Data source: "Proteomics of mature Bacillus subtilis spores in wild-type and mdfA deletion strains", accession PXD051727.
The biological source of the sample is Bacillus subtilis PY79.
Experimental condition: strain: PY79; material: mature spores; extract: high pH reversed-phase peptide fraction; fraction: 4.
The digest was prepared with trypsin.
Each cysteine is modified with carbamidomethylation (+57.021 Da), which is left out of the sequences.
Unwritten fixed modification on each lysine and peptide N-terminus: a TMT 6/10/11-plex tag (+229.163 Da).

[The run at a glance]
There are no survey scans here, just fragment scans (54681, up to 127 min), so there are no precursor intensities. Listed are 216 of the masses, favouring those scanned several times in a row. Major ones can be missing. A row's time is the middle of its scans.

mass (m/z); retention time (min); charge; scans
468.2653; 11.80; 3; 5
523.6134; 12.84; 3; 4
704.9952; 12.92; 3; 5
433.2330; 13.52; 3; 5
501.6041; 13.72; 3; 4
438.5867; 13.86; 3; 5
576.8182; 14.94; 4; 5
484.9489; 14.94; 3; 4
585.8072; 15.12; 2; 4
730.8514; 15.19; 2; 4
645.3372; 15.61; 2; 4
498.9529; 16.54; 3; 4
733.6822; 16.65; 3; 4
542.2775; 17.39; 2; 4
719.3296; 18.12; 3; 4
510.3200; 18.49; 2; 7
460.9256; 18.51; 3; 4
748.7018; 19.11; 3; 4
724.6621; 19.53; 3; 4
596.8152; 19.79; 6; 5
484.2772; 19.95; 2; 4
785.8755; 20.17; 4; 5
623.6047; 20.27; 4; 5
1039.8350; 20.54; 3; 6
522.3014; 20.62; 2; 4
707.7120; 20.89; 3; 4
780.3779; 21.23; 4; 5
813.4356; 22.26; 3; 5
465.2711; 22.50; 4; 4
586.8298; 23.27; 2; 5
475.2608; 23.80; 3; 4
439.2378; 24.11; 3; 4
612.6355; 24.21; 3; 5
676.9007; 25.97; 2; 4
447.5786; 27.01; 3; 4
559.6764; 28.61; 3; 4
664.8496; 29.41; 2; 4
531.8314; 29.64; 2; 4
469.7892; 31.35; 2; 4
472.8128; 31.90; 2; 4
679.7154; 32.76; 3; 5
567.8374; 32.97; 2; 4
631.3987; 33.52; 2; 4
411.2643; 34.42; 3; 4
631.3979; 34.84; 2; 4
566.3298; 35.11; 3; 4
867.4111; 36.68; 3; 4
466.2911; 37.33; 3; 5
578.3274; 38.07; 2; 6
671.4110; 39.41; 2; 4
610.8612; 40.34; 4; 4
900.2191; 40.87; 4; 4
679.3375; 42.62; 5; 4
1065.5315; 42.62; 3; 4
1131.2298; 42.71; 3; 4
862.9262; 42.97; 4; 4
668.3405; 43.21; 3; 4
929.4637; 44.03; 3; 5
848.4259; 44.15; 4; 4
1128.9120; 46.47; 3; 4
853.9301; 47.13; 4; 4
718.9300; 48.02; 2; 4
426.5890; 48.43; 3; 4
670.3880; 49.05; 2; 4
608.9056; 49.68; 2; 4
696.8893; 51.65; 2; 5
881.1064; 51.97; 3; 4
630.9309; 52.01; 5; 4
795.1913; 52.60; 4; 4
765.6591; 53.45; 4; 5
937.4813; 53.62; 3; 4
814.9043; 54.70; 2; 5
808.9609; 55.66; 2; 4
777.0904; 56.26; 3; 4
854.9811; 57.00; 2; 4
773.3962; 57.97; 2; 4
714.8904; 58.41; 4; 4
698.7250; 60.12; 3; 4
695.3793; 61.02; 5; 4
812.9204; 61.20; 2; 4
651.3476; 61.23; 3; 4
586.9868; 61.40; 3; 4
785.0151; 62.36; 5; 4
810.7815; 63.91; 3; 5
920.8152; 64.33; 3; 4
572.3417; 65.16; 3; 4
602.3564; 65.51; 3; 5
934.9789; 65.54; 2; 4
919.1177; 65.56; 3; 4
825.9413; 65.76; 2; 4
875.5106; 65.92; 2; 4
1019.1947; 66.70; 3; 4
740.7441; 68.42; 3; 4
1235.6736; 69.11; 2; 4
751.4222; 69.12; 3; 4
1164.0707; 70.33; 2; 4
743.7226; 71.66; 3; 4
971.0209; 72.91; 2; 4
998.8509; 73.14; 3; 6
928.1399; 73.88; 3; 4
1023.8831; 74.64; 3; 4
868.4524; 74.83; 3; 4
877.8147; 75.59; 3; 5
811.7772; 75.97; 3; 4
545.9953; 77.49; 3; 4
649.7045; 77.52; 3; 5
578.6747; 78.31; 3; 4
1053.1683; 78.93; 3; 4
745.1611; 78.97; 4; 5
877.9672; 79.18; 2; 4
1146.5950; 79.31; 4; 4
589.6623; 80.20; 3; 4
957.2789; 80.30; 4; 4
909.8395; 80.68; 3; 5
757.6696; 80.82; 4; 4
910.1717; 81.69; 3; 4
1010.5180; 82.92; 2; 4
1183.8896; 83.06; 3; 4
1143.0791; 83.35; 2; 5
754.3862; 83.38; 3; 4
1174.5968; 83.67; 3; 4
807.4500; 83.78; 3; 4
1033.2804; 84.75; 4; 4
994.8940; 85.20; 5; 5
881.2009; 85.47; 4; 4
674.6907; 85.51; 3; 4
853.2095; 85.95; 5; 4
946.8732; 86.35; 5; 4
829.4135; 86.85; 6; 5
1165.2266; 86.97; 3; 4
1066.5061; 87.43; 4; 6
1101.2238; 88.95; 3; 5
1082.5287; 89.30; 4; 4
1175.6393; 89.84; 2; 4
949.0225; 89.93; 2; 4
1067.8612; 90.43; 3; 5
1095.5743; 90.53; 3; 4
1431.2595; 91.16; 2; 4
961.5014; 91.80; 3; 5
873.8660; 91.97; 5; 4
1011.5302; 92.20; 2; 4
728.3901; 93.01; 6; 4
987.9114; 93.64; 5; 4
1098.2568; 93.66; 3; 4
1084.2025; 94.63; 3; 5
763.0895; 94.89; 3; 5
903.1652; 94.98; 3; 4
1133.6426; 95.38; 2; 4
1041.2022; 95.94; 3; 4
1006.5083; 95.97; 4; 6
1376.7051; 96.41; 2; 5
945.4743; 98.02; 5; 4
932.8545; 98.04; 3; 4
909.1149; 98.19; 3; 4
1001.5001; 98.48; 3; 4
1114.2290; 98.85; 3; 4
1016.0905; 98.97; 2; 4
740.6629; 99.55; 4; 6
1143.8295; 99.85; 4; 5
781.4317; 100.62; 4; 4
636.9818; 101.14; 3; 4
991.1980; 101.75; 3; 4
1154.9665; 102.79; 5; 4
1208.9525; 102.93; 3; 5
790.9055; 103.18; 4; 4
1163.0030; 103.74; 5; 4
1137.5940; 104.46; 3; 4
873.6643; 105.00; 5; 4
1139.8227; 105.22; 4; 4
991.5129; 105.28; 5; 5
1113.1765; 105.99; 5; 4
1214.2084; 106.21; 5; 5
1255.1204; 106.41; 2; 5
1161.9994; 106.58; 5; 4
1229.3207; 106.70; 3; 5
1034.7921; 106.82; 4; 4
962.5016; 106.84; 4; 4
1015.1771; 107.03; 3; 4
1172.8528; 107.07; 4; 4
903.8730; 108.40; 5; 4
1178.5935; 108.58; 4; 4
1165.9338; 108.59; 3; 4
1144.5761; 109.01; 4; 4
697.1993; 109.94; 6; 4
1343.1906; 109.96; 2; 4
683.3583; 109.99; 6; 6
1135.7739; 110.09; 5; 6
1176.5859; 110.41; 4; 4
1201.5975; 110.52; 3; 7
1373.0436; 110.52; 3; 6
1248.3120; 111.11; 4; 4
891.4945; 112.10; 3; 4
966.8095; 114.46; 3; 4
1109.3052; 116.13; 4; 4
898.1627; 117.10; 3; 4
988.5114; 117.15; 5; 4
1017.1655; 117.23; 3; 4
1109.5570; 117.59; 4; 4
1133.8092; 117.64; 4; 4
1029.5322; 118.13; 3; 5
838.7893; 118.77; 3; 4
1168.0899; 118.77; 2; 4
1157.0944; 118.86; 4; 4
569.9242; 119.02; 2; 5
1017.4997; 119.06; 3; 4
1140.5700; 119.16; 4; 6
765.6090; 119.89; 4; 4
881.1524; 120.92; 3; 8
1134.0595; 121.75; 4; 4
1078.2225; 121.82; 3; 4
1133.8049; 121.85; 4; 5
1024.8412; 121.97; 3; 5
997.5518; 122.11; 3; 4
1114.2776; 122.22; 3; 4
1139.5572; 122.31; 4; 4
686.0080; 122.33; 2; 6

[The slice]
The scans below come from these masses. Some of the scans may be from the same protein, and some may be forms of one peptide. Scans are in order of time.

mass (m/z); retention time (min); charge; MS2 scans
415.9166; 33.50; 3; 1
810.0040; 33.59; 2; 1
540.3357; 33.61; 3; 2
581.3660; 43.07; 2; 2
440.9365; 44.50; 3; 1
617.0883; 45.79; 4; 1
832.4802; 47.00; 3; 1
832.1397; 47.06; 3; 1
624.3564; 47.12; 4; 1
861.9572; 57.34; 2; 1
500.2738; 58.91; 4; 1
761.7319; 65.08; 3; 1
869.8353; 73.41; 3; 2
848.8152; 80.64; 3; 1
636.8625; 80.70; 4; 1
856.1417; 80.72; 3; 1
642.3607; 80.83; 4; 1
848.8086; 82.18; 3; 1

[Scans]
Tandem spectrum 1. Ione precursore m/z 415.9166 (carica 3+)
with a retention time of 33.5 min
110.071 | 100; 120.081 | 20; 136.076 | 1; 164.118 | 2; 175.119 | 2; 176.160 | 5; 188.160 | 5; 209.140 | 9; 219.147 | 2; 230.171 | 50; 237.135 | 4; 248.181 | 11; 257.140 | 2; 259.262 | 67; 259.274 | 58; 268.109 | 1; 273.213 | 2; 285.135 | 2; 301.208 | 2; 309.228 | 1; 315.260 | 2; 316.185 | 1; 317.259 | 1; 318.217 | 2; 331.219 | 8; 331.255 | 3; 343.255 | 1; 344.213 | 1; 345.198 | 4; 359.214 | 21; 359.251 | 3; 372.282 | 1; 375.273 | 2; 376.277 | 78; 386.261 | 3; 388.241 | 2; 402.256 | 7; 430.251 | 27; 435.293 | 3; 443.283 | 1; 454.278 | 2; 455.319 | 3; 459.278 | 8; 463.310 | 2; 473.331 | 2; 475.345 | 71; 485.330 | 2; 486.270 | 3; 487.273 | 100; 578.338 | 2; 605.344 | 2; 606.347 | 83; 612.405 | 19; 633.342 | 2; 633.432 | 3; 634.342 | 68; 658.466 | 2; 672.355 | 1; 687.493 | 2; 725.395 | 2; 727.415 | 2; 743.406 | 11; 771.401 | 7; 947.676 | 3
Explained peaks: 110.071 imm H, 120.081 imm F, 209.140 internal HV-CO, 230.171 tag ion, 237.135 internal HV, 257.140 internal FH-CO, 285.135 internal FH, 331.219 a1, 359.214 b1, 359.251 y1-NH3, 376.277 y1, 402.256 a2, 430.251 b2, 459.278 a3, 475.345 y2, 487.273 b3, 606.347 a4, 612.405 y3, 634.342 b4, 743.406 a5, 771.401 b5
Leading candidate: EAGFHVK (prob. 0.99)

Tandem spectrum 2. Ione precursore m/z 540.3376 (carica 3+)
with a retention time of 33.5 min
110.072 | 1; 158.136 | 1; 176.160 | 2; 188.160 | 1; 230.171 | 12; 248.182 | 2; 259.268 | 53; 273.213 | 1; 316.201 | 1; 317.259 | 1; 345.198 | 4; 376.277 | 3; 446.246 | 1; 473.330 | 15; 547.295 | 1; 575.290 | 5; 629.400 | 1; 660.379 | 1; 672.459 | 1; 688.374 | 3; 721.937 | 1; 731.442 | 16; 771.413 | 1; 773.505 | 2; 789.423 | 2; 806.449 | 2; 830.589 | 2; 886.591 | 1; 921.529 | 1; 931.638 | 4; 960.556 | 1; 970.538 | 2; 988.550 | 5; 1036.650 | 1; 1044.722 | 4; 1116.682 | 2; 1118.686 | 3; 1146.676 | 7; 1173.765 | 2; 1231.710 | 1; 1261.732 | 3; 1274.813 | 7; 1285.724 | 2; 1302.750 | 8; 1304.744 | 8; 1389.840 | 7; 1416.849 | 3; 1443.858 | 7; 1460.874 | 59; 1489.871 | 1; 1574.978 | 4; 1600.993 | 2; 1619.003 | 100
Explained peaks: 230.171 tag ion, 345.198 b1, 376.277 y1, 446.246 b2, 473.330 y2, 547.295 a3, 575.290 b3, 629.400 y7-NH3^2, 660.379 a4, 688.374 b4, 771.413 b5-H2O, 789.423 b5, 830.589 y3, 931.638 y4, 1044.722 y5, 1118.686 a6, 1146.676 b6, 1173.765 y6, 1274.813 y7, 1619.003 prec
Leading candidate: DTEITKPK (prob. 0.99)

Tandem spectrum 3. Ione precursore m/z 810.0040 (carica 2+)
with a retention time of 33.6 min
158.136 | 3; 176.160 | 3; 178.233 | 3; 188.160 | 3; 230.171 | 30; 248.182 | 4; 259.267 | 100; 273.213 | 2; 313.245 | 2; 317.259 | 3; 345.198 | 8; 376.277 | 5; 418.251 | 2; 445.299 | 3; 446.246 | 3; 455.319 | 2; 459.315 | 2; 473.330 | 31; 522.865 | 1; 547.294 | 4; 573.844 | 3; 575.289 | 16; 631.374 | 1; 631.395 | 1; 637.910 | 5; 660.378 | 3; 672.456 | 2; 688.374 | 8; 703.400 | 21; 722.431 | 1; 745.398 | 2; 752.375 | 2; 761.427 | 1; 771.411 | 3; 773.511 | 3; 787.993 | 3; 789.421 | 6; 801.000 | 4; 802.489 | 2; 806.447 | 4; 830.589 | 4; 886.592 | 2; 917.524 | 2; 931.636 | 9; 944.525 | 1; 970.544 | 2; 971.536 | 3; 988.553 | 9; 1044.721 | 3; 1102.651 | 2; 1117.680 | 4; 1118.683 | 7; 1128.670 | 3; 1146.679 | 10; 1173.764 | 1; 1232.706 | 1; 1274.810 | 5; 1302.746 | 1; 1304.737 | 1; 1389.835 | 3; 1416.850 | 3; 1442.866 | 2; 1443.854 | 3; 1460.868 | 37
The same neutral mass as scan 2, in a different charge state and at about the same time. Shared peaks include that scan's b6, y1, y2, y3, y4, y5, y6 and y7.
Explained peaks: 230.171 tag ion, 345.198 b1, 376.277 y1, 418.251 a2, 446.246 b2, 455.319 y2-H2O, 473.330 y2, 522.865 y5^2, 547.294 a3, 573.844 b6^2, 575.289 b3, 637.910 y7^2, 660.378 a4, 688.374 b4, 761.427 a5, 771.411 b5-H2O, 789.421 b5, 801.000 prec-H2O^2, 830.589 y3, 931.636 y4, 1044.721 y5, 1118.683 a6, 1128.670 b6-H2O, 1146.679 b6, 1173.764 y6, 1274.810 y7
Leading candidate: DTEITKPK (prob. 0.99)

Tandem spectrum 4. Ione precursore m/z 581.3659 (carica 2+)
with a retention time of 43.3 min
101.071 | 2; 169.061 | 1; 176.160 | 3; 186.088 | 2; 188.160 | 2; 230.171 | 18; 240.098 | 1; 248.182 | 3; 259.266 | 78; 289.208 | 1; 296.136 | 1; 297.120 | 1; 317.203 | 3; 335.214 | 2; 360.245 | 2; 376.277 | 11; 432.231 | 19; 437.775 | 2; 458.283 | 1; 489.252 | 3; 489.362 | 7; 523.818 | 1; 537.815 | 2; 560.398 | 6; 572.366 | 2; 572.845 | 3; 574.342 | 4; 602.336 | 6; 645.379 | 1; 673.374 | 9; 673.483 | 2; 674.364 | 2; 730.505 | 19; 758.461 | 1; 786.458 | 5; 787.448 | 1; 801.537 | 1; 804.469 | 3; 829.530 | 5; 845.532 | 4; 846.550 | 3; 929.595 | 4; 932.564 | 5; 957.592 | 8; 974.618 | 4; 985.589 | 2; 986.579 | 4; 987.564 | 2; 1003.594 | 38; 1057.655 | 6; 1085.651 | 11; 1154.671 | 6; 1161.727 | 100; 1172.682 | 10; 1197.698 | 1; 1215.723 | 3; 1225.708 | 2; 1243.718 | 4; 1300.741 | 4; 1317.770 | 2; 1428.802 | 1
Explained peaks: 230.171 tag ion, 289.208 a1, 317.203 b1, 376.277 y1, 432.231 b2, 489.252 b3, 489.362 y2, 560.398 y3, 572.366 prec-H2O^2, 574.342 a4, 602.336 b4, 645.379 a5, 673.374 b5, 673.483 y4, 730.505 y5, 758.461 a6, 786.458 b6, 845.532 y6, 1161.727 prec
Leading candidate: SDGLALK (prob. 0.99)

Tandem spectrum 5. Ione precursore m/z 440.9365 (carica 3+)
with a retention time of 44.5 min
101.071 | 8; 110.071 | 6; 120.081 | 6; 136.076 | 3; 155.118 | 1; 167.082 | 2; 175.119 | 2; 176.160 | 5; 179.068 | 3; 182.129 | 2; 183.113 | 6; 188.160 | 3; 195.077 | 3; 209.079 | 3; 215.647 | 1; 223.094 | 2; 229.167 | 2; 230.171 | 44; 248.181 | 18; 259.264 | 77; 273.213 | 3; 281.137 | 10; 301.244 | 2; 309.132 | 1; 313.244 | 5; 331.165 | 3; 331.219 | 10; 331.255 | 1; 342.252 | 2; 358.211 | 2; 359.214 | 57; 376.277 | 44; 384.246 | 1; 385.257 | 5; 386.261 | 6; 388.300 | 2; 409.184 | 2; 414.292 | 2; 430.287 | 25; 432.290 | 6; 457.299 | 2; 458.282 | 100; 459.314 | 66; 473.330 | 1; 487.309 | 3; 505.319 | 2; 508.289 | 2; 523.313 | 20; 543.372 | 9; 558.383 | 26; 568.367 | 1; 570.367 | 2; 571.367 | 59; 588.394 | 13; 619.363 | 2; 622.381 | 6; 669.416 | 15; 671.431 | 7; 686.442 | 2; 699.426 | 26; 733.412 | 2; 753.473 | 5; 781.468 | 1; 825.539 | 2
Explained peaks: 101.071 imm Q, 230.171 tag ion, 331.219 a1, 359.214 b1, 376.277 y1, 430.287 a2, 458.282 b2, 459.314 y2-CH4SO, 523.313 y2, 543.372 a3, 558.383 y3-CH4SO, 571.367 b3, 622.381 y3, 671.431 a4, 686.442 y4-CH4SO, 699.426 b4, 733.412 y4-NH3, 781.468 b5-NH3
Leading candidate: EVLQVM[Oxidation]K (prob. 0.99)

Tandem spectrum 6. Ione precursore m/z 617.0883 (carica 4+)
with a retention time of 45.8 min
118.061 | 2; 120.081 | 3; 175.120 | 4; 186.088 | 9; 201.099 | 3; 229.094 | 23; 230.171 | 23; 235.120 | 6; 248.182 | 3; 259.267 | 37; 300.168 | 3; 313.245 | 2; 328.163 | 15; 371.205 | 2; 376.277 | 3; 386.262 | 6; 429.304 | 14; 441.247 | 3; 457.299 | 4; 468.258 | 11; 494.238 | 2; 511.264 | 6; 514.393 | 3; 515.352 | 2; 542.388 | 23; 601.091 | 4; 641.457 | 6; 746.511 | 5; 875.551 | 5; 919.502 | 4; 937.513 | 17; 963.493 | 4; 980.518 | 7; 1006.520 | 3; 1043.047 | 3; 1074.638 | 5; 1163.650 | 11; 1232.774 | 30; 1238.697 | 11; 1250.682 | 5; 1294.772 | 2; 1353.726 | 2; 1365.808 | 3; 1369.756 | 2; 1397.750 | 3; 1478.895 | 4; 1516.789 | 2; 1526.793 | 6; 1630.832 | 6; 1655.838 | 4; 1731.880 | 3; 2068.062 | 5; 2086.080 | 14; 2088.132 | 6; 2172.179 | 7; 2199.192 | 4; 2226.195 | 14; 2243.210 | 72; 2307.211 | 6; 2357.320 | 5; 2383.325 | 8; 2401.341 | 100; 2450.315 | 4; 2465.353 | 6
Explained peaks: 120.081 imm F, 175.120 y1, 230.171 tag ion, 515.352 y2-NH3, 601.091 prec-CH4SO^4, 746.511 y4, 875.551 y5, 1163.650 b6-CH4SO, 1238.697 y8, 1250.682 b7-CH4SO, 1353.726 y9, 1397.750 b8-CH4SO, 1516.789 y10, 1526.793 b9-CH4SO, 1630.832 y11, 1655.838 b10-CH4SO, 1731.880 y12, 2465.353 prec
Leading candidate: M[Oxidation]KTNYDSFEETIKR (prob. 0.90)

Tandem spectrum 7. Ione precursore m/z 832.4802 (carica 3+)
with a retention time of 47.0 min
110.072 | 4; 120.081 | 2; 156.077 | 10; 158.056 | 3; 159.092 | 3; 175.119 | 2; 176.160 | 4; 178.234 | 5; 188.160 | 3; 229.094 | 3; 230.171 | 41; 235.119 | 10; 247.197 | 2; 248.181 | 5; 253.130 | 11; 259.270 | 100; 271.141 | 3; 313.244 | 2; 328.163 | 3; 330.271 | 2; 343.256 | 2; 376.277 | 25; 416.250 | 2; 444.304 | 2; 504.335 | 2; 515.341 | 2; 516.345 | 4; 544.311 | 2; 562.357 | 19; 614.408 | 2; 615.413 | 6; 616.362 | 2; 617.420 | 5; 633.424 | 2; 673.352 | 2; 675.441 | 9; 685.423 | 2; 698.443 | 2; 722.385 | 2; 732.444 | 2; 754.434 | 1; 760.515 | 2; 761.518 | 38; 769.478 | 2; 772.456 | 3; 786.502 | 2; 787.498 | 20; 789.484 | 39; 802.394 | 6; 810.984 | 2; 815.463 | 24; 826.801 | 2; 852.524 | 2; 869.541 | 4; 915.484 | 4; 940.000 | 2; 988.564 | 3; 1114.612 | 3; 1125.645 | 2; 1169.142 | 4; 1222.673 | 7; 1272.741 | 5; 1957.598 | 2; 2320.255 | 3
Explained peaks: 110.072 imm H, 159.092 imm W, 230.171 tag ion, 376.277 y1, 416.250 b1, 504.335 y2, 544.311 b2, 617.420 y3, 673.352 b3, 732.444 y4, 802.394 b4, 915.484 b5, 988.564 y6, 1222.673 y8, 1272.741 b6
Leading candidate: WQEEIKPHQQDLQK selected as M+1 (prob. 0.90)

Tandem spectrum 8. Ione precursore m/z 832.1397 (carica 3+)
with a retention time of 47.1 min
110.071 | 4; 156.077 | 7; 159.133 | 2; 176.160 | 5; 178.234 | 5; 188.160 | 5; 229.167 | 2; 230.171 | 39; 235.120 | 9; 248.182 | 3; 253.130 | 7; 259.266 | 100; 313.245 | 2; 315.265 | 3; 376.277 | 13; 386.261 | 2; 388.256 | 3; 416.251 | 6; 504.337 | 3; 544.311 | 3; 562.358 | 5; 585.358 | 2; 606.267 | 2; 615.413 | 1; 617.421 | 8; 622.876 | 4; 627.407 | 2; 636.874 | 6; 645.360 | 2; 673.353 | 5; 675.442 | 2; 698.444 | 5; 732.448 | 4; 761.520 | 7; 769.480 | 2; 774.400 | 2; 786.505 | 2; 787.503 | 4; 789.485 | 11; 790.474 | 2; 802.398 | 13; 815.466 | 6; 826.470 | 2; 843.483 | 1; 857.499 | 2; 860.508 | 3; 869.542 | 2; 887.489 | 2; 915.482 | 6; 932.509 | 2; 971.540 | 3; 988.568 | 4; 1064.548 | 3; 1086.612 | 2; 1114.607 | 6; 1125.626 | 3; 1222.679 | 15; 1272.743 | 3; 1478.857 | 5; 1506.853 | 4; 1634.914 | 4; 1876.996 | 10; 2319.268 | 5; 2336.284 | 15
Explained peaks: 110.071 imm H, 230.171 tag ion, 376.277 y1, 388.256 a1, 416.251 b1, 504.337 y2, 544.311 b2, 606.267 internal PHQQD, 617.421 y3, 636.874 b6^2, 645.360 a3, 673.353 b3, 732.448 y4, 774.400 a4, 790.474 y9^2, 802.398 b4, 826.470 prec-NH3^3, 843.483 y5-NH3, 860.508 y5, 887.489 a5, 915.482 b5, 971.540 y6-NH3, 988.568 y6, 1125.626 y7, 1222.679 y8, 1272.743 b6, 1478.857 a8, 1506.853 b8, 1634.914 b9
Leading candidate: WQEEIKPHQQDLQK (prob. 0.99)

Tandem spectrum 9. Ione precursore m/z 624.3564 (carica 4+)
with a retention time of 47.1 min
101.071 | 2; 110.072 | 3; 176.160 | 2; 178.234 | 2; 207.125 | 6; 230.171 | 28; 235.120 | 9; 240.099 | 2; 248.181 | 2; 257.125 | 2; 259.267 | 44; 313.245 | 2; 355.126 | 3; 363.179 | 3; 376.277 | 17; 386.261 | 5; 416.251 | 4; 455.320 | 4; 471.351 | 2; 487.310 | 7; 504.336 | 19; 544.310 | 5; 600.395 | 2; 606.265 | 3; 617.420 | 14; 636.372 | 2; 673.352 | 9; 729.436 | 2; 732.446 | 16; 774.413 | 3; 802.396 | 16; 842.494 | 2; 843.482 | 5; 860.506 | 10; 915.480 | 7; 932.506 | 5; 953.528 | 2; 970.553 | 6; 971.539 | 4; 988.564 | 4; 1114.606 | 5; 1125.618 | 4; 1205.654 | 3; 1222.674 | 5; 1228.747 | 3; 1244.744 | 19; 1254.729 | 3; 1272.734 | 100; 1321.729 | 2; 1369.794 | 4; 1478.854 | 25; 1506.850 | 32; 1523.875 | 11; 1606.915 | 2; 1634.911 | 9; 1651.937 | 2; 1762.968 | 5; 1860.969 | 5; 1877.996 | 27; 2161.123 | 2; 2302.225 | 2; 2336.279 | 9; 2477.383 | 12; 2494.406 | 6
The same neutral mass as scan 8, in a different charge state and at about the same time. The peaks in common include scan 8's y1, y2, y3, y4, y5, y6, y7 and y8.
Explained peaks: 101.071 imm Q, 110.072 imm H, 207.125 internal PH-CO, 230.171 tag ion, 235.120 internal PH, 257.125 internal QQ, 363.179 internal PHQ, 376.277 y1, 416.251 b1, 455.320 internal KP, 471.351 internal IK, 487.310 y2-NH3, 504.336 y2, 544.310 b2, 600.395 y3-NH3, 606.265 internal PHQQD, 617.420 y3, 673.352 b3, 729.436 internal EEIK, 732.446 y4, 802.396 b4, 842.494 y5-H2O, 843.482 y5-NH3, 860.506 y5, 915.480 b5, 970.553 y6-H2O, 971.539 y6-NH3, 988.564 y6, 1125.618 y7, 1205.654 y8-NH3, 1222.674 y8, 1244.744 a6, 1254.729 b6-H2O, 1272.734 b6, 1369.794 b7, 1478.854 a8, 1506.850 b8, 1606.915 a9, 1634.911 b9, 1762.968 b10, 1860.969 b11-NH3, 1877.996 b11, 2494.406 prec
Leading candidate: WQEEIKPHQQDLQK (prob. 0.99)

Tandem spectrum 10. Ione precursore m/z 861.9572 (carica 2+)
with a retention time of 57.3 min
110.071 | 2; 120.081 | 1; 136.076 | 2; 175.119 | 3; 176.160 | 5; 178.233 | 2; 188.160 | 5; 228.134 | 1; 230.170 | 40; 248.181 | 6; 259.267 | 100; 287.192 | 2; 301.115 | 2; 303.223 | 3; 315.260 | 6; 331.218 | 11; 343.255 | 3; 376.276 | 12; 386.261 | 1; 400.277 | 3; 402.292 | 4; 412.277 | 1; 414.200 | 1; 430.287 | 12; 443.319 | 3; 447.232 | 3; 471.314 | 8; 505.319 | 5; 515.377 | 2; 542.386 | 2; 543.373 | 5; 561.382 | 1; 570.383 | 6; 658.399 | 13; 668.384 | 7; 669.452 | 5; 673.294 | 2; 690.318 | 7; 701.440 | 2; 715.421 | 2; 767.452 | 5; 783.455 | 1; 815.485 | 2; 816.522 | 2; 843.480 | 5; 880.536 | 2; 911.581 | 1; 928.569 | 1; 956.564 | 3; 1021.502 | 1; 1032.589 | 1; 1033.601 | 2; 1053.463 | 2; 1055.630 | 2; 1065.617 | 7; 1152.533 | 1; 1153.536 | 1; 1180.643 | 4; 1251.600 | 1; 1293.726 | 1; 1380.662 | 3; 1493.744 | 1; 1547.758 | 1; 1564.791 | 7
Explained peaks: 120.081 imm F, 175.119 y1, 230.170 tag ion, 315.260 a1, 343.255 b1, 400.277 b2, 443.319 a3, 447.232 y4, 471.314 b3, 542.386 a4, 570.383 b4, 669.452 b5, 673.294 y6-NH3, 690.318 y6, 816.522 b6, 1032.589 b8, 1033.601 b8 M+1, 1053.463 y9, 1152.533 y10, 1153.536 y10 M+1, 1251.600 y11
Leading candidate: IGAVVFTDNEASNR selected as M+1 (prob. 0.99)

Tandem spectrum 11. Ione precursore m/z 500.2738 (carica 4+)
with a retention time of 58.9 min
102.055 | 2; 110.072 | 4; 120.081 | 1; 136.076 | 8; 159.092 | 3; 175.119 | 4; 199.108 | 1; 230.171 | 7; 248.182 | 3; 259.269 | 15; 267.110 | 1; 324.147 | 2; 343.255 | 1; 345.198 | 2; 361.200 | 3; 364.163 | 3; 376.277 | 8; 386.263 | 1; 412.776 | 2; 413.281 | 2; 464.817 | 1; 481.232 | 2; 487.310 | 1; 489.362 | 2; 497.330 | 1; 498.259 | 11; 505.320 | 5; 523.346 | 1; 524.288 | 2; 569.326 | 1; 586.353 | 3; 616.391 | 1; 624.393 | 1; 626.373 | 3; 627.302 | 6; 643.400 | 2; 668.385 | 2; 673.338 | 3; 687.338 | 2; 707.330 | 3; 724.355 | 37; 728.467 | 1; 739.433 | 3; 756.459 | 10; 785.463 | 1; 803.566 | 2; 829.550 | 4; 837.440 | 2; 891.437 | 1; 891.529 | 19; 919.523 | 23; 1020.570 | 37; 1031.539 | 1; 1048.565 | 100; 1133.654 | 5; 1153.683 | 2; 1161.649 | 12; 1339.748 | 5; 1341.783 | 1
Explained peaks: 102.055 imm E, 110.072 imm H, 136.076 imm Y, 159.092 imm W, 175.119 y1, 230.171 tag ion, 267.110 internal EH, 324.147 internal HW, 361.200 y2, 364.163 internal PEH, 481.232 y3-NH3, 498.259 y3, 569.326 b3-NH3, 586.353 b3, 627.302 y4, 707.330 y5-NH3, 724.355 y5, 728.467 a5, 739.433 b5-NH3, 756.459 b5, 837.440 y6, 891.529 a6, 919.523 b6, 1020.570 a7, 1031.539 b7-NH3, 1048.565 b7, 1133.654 a8, 1161.649 b8
Leading candidate: RAEIGYEIIPEHWR (prob. 0.99)

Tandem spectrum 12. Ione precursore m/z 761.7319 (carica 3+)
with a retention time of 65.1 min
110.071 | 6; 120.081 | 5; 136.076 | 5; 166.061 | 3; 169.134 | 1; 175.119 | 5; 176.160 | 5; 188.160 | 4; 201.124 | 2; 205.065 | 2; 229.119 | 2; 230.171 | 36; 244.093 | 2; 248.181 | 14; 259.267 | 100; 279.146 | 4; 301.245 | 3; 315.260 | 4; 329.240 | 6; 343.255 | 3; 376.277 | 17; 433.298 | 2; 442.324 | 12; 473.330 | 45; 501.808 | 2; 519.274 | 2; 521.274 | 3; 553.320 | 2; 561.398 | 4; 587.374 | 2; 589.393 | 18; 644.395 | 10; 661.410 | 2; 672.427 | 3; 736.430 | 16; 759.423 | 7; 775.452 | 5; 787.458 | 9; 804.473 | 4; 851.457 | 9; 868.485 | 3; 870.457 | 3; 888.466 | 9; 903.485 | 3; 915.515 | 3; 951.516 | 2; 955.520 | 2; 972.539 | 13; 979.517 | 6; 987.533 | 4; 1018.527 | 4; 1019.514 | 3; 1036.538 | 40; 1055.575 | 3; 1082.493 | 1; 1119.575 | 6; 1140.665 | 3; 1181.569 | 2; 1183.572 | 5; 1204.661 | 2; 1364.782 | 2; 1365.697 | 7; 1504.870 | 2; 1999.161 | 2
Explained peaks: 120.081 imm F, 201.124 internal VE-CO, 205.065 internal GM[Oxidation], 229.119 internal VE, 230.171 tag ion, 244.093 internal DQ, 301.245 a1, 329.240 b1, 376.277 y1, 442.324 b2, 473.330 y2, 561.398 a3, 587.374 y3, 589.393 b3, 644.395 y4, 672.427 b4-CH4SO, 736.430 b4, 759.423 y5, 787.458 b5-CH4SO, 851.457 b5, 870.457 y6-H2O, 888.466 y6, 915.515 b6-CH4SO, 951.516 a6, 972.539 b7-CH4SO, 979.517 b6, 987.533 y7, 1018.527 b7-H2O, 1019.514 b7-NH3, 1036.538 b7, 1119.575 b8-CH4SO, 1183.572 b8
Leading candidate: VLFM[Oxidation]DQGM[Oxidation]IVEDGNPK (prob. 0.99)

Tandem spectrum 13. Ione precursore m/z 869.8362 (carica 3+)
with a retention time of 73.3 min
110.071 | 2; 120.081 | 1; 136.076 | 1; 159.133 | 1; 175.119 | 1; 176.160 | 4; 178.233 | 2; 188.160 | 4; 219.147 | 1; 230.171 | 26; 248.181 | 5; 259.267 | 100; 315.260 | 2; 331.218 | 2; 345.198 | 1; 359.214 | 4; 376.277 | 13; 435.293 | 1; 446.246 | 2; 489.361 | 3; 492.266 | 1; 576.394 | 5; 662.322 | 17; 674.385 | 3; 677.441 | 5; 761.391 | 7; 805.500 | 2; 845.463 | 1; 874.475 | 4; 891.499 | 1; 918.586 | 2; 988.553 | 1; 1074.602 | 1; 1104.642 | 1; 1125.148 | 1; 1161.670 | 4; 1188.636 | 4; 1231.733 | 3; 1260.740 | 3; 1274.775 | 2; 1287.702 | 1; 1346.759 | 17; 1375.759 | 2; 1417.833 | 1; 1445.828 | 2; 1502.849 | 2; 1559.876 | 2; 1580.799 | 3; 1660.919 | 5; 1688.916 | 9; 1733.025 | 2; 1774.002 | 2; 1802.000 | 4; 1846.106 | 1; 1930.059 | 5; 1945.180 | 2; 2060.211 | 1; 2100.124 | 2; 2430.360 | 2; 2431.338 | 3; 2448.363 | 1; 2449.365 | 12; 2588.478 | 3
Explained peaks: 230.171 tag ion, 331.218 a1, 359.214 b1, 376.277 y1, 446.246 b2, 489.361 y2, 576.394 y3, 662.322 b4, 677.441 y4, 761.391 b5, 805.500 y5, 874.475 b6, 918.586 y6, 1104.642 y8, 1161.670 y9, 1231.733 b7, 1260.740 y10, 1346.759 b8, 1375.759 y11, 1417.833 a9, 1445.828 b9, 1502.849 b10, 1559.876 b11, 1660.919 a12, 1688.916 b12, 1733.025 y12, 1774.002 a13, 1802.000 b13, 1846.106 y13, 1930.059 b14, 1945.180 y14, 2060.211 y15, 2100.124 b16-H2O
Leading candidate: ESTDVIKDVGGELQTSIK selected as M+1 (prob. 0.99)

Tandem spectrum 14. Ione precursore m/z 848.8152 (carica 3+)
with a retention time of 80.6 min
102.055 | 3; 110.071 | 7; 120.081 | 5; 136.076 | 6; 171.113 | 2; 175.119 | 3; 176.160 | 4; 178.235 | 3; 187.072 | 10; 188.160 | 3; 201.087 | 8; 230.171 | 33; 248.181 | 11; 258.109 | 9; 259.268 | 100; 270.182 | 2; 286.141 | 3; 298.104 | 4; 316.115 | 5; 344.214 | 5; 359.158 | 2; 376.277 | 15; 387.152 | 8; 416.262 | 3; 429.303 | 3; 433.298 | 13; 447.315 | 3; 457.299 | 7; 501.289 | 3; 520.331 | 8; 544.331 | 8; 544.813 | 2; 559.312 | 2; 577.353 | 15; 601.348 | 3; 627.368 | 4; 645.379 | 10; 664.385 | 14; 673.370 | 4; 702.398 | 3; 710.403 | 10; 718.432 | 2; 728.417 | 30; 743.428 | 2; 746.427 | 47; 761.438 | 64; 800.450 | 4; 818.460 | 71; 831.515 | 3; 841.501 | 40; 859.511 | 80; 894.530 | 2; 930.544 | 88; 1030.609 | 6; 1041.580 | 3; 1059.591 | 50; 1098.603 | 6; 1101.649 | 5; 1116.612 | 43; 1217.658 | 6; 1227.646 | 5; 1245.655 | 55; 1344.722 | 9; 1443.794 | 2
Explained peaks: 102.055 imm E, 171.113 internal VA, 187.072 internal EG, 201.087 internal AE, 230.171 tag ion, 258.109 internal AEG, 270.182 internal VVA, 286.141 internal GEV, 298.104 internal EGE-H2O, 316.115 internal EGE, 344.214 b1, 376.277 y1, 387.152 internal AEGE, 429.303 a2, 433.298 y2, 457.299 b2, 520.331 y3, 544.331 b3, 577.353 y4, 627.368 b4-H2O, 645.379 b4, 664.385 y5, 718.432 a5, 728.417 b5-H2O, 743.428 y14^2, 746.427 b5, 761.438 y6, 800.450 y7-H2O, 818.460 y7, 831.515 a6, 841.501 b6-H2O, 859.511 b6, 930.544 b7, 1030.609 y9, 1041.580 b8-H2O, 1059.591 b8, 1098.603 b9-H2O, 1101.649 y10, 1116.612 b9, 1217.658 a10, 1227.646 b10-H2O, 1245.655 b10, 1344.722 b11, 1443.794 b12
Leading candidate: NISTTIAEGEVVAVIGPSGSGK (prob. 0.99)

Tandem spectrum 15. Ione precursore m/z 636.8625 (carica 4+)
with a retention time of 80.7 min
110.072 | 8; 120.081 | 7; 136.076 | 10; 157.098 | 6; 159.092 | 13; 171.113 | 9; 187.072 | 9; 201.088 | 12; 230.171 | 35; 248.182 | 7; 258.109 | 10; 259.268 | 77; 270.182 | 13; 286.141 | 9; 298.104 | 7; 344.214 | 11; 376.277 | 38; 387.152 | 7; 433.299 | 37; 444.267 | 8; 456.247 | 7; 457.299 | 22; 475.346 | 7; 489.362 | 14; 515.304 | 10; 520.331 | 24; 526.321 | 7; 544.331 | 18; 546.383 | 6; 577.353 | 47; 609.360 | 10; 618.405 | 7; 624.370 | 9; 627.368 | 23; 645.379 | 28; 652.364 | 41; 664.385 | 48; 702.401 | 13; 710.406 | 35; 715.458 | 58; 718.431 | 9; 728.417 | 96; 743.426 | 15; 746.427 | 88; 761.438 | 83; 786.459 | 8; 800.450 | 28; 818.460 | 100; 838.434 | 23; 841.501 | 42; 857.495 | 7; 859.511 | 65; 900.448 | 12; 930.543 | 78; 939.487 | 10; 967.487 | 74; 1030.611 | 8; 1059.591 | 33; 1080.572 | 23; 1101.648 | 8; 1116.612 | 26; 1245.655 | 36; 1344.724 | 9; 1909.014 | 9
The same neutral mass as scan 14, in a different charge state and at about the same time. The peaks in common include scan 14's y3, y4, y5, y6, y7, y9, y10 and y14^2.
Explained peaks: 171.113 internal VA, 187.072 internal EG, 201.088 internal AE, 230.171 tag ion, 258.109 internal AEG, 270.182 internal VVA, 286.141 internal GEV, 344.214 b1, 376.277 y1, 387.152 internal AEGE, 433.299 y2, 457.299 b2, 520.331 y3, 526.321 b3-H2O, 544.331 b3, 577.353 y4, 627.368 b4-H2O, 645.379 b4, 664.385 y5, 718.431 a5, 728.417 b5-H2O, 743.426 y14^2, 746.427 b5, 761.438 y6, 800.450 y7-H2O, 818.460 y7, 841.501 b6-H2O, 859.511 b6, 930.543 b7, 1030.611 y9, 1059.591 b8, 1101.648 y10, 1116.612 b9, 1245.655 b10, 1344.724 b11
Leading candidate: NISTTIAEGEVVAVIGPSGSGK (prob. 0.99)
Looks chimeric with: VDAHWELIPEIK (3+), giving 444.267 b2, 489.362 y2, 515.304 b3, 618.405 y3, 652.364 b4, 715.458 y4, 967.487 b6, 1080.572 b7

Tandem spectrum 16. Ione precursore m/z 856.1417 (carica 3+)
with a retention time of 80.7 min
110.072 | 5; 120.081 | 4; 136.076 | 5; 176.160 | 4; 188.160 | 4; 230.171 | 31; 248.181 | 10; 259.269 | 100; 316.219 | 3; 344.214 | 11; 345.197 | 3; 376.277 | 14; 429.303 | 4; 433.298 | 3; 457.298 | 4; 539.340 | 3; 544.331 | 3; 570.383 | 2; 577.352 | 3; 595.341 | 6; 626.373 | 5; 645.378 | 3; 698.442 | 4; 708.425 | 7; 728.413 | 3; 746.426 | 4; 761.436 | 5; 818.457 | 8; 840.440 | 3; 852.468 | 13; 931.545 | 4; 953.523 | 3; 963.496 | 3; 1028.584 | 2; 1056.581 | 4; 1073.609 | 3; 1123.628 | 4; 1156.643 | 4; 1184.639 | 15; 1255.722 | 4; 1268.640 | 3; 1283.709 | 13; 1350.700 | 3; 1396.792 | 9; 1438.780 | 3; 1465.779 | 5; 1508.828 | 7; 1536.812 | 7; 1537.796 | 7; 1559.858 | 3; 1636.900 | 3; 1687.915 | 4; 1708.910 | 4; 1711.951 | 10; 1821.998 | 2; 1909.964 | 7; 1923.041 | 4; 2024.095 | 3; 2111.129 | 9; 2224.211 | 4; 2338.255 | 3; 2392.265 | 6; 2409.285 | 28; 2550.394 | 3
Compared with scan 14, the neutral mass is about 21.98 Da heavier. Recurring here: that scan's b3, b4, b5, y1, y2, y4, y6 and y7. Shifted by that mass: scan 14's b12 to 1465.779.
Explained peaks: 230.171 tag ion, 316.219 a1, 344.214 b1, 376.277 y1, 429.303 a2, 433.298 y2, 457.298 b2, 544.331 b3, 577.352 y4, 645.378 b4, 728.413 b5-H2O, 746.426 b5, 761.436 y6, 818.457 y7, 931.545 y8, 1283.709 prec^2, 1465.779 b12, 1536.812 b13
Leading candidate: NISTTIAEGEVVAVIGPSGSGK + a sodium ion in place of a proton (+21.982 Da) (site open) (prob. 0.90)

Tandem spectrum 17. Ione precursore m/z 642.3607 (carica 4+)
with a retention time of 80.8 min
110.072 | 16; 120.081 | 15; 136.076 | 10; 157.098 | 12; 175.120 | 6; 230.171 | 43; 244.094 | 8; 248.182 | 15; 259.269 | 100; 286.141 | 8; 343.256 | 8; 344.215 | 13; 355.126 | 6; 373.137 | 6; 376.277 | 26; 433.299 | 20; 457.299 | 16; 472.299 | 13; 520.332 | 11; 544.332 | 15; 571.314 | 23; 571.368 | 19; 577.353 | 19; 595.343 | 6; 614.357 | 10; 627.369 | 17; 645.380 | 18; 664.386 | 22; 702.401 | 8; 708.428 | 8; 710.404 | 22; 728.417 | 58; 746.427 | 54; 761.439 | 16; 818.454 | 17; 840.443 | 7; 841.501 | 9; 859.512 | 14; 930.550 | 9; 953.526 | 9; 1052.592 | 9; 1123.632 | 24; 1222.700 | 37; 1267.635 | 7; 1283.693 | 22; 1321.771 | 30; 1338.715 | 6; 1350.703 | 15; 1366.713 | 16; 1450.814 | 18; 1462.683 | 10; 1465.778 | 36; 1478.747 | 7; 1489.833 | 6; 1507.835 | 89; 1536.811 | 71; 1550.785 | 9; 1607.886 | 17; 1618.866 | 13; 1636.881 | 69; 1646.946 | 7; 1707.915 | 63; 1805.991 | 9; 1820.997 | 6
The same neutral mass as scan 16, at another charge and at about the same time. Shared peaks include scan 16's b5, b12, b13, y1, y2, y4, y6 and y7.
Explained peaks: 230.171 tag ion, 344.215 b1, 376.277 y1, 433.299 y2, 457.299 b2, 520.332 y3, 544.332 b3, 577.353 y4, 627.369 b4-H2O, 645.380 b4, 664.386 y5, 728.417 b5-H2O, 746.427 b5, 761.439 y6, 818.454 y7, 841.501 b6-H2O, 859.512 b6, 930.550 b7, 1267.635 b10, 1338.715 a11, 1366.713 b11, 1450.814 y13, 1465.778 b12, 1489.833 y14-H2O, 1507.835 y14, 1536.811 b13, 1618.866 b14-NH3, 1636.881 y15, 1707.915 y16, 1805.991 b16, 1820.997 y17
Leading candidate: NISTTIAEGEVVAVIGPSGSGK plus a sodium ion in place of a proton (+21.982 Da), site not determined (prob. 0.90)

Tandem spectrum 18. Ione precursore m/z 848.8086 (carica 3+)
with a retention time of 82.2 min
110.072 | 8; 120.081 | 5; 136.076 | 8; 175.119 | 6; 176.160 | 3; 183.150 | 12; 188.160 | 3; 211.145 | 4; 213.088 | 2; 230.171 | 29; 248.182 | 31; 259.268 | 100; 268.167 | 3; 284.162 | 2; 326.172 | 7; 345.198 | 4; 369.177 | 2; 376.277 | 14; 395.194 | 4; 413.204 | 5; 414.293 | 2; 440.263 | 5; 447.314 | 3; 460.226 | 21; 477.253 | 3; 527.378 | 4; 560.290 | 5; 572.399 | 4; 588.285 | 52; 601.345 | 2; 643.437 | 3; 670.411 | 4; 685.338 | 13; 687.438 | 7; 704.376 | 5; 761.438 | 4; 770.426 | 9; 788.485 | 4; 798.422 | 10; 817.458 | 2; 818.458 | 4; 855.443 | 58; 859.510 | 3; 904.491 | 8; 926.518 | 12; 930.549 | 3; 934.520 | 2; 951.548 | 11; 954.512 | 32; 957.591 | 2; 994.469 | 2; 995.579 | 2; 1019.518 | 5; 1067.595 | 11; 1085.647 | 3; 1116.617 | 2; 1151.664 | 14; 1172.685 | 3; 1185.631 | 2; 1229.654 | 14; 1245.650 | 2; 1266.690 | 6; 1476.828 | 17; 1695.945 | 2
Same neutral mass as scan 15, in a different charge state. Shared peaks include that scan's b6, b7, b9, b10, y1, y6 and y7.
Explained peaks: 230.171 tag ion, 376.277 y1, 761.438 y6, 818.458 y7, 859.510 b6, 930.549 b7, 1116.617 b9, 1245.650 b10
Leading candidate: NISTTIAEGEVVAVIGPSGSGK (prob. 0.90)

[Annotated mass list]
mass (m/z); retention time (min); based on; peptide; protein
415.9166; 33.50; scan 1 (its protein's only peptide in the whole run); EAGFHVK; yvcN (rests on one peptide)
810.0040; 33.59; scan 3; DTEITKPK; artM
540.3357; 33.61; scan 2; DTEITKPK; artM
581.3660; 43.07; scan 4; SDGLALK; yhaH
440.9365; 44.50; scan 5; EVLQVM[Oxidation]K; artM
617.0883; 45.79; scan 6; M[Oxidation]KTNYDSFEETIKR; yhaH
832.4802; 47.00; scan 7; WQEEIKPHQQDLQK selected as M+1; yhaH
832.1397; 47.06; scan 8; WQEEIKPHQQDLQK; yhaH
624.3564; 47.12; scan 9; WQEEIKPHQQDLQK; yhaH
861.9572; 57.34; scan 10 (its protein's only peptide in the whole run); IGAVVFTDNEASNR selected as M+1; yoaA (rests on one peptide)
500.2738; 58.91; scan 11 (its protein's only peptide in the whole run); RAEIGYEIIPEHWR; yoaA (rests on one peptide)
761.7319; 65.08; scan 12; VLFM[Oxidation]DQGM[Oxidation]IVEDGNPK; artM
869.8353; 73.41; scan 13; ESTDVIKDVGGELQTSIK selected as M+1; yhaH
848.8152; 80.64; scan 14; NISTTIAEGEVVAVIGPSGSGK; artM
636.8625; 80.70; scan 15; NISTTIAEGEVVAVIGPSGSGK; artM
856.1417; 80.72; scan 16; NISTTIAEGEVVAVIGPSGSGK, carrying a sodium ion in place of a proton (+21.982 Da) at an undetermined site; artM
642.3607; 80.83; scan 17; NISTTIAEGEVVAVIGPSGSGK with a sodium ion in place of a proton (+21.982 Da); the site is not settled; artM
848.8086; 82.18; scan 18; NISTTIAEGEVVAVIGPSGSGK; artM

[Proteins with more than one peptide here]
- Scans 2, 3, 5, 12, 14, 15, 16, 17 and 18: 4 peptides of Arginine transport ATP-binding protein ArtM (artM, P54537). These scans cover residues 19-40, 62-69, 174-180 and 206-221 of its 240 residues.
- Scans 4, 6, 7, 8, 9 and 13: 4 peptides of Uncharacterized membrane protein YhaH (yhaH, O07516). These scans cover residues 37-50, 53-59, 68-85 and 87-100 of its 118 residues.
- Scans 10 and 11: 2 peptides of Uncharacterized N-acetyltransferase YoaA (yoaA, O34569). These scans cover residues 91-104 and 128-141 of its 177 residues.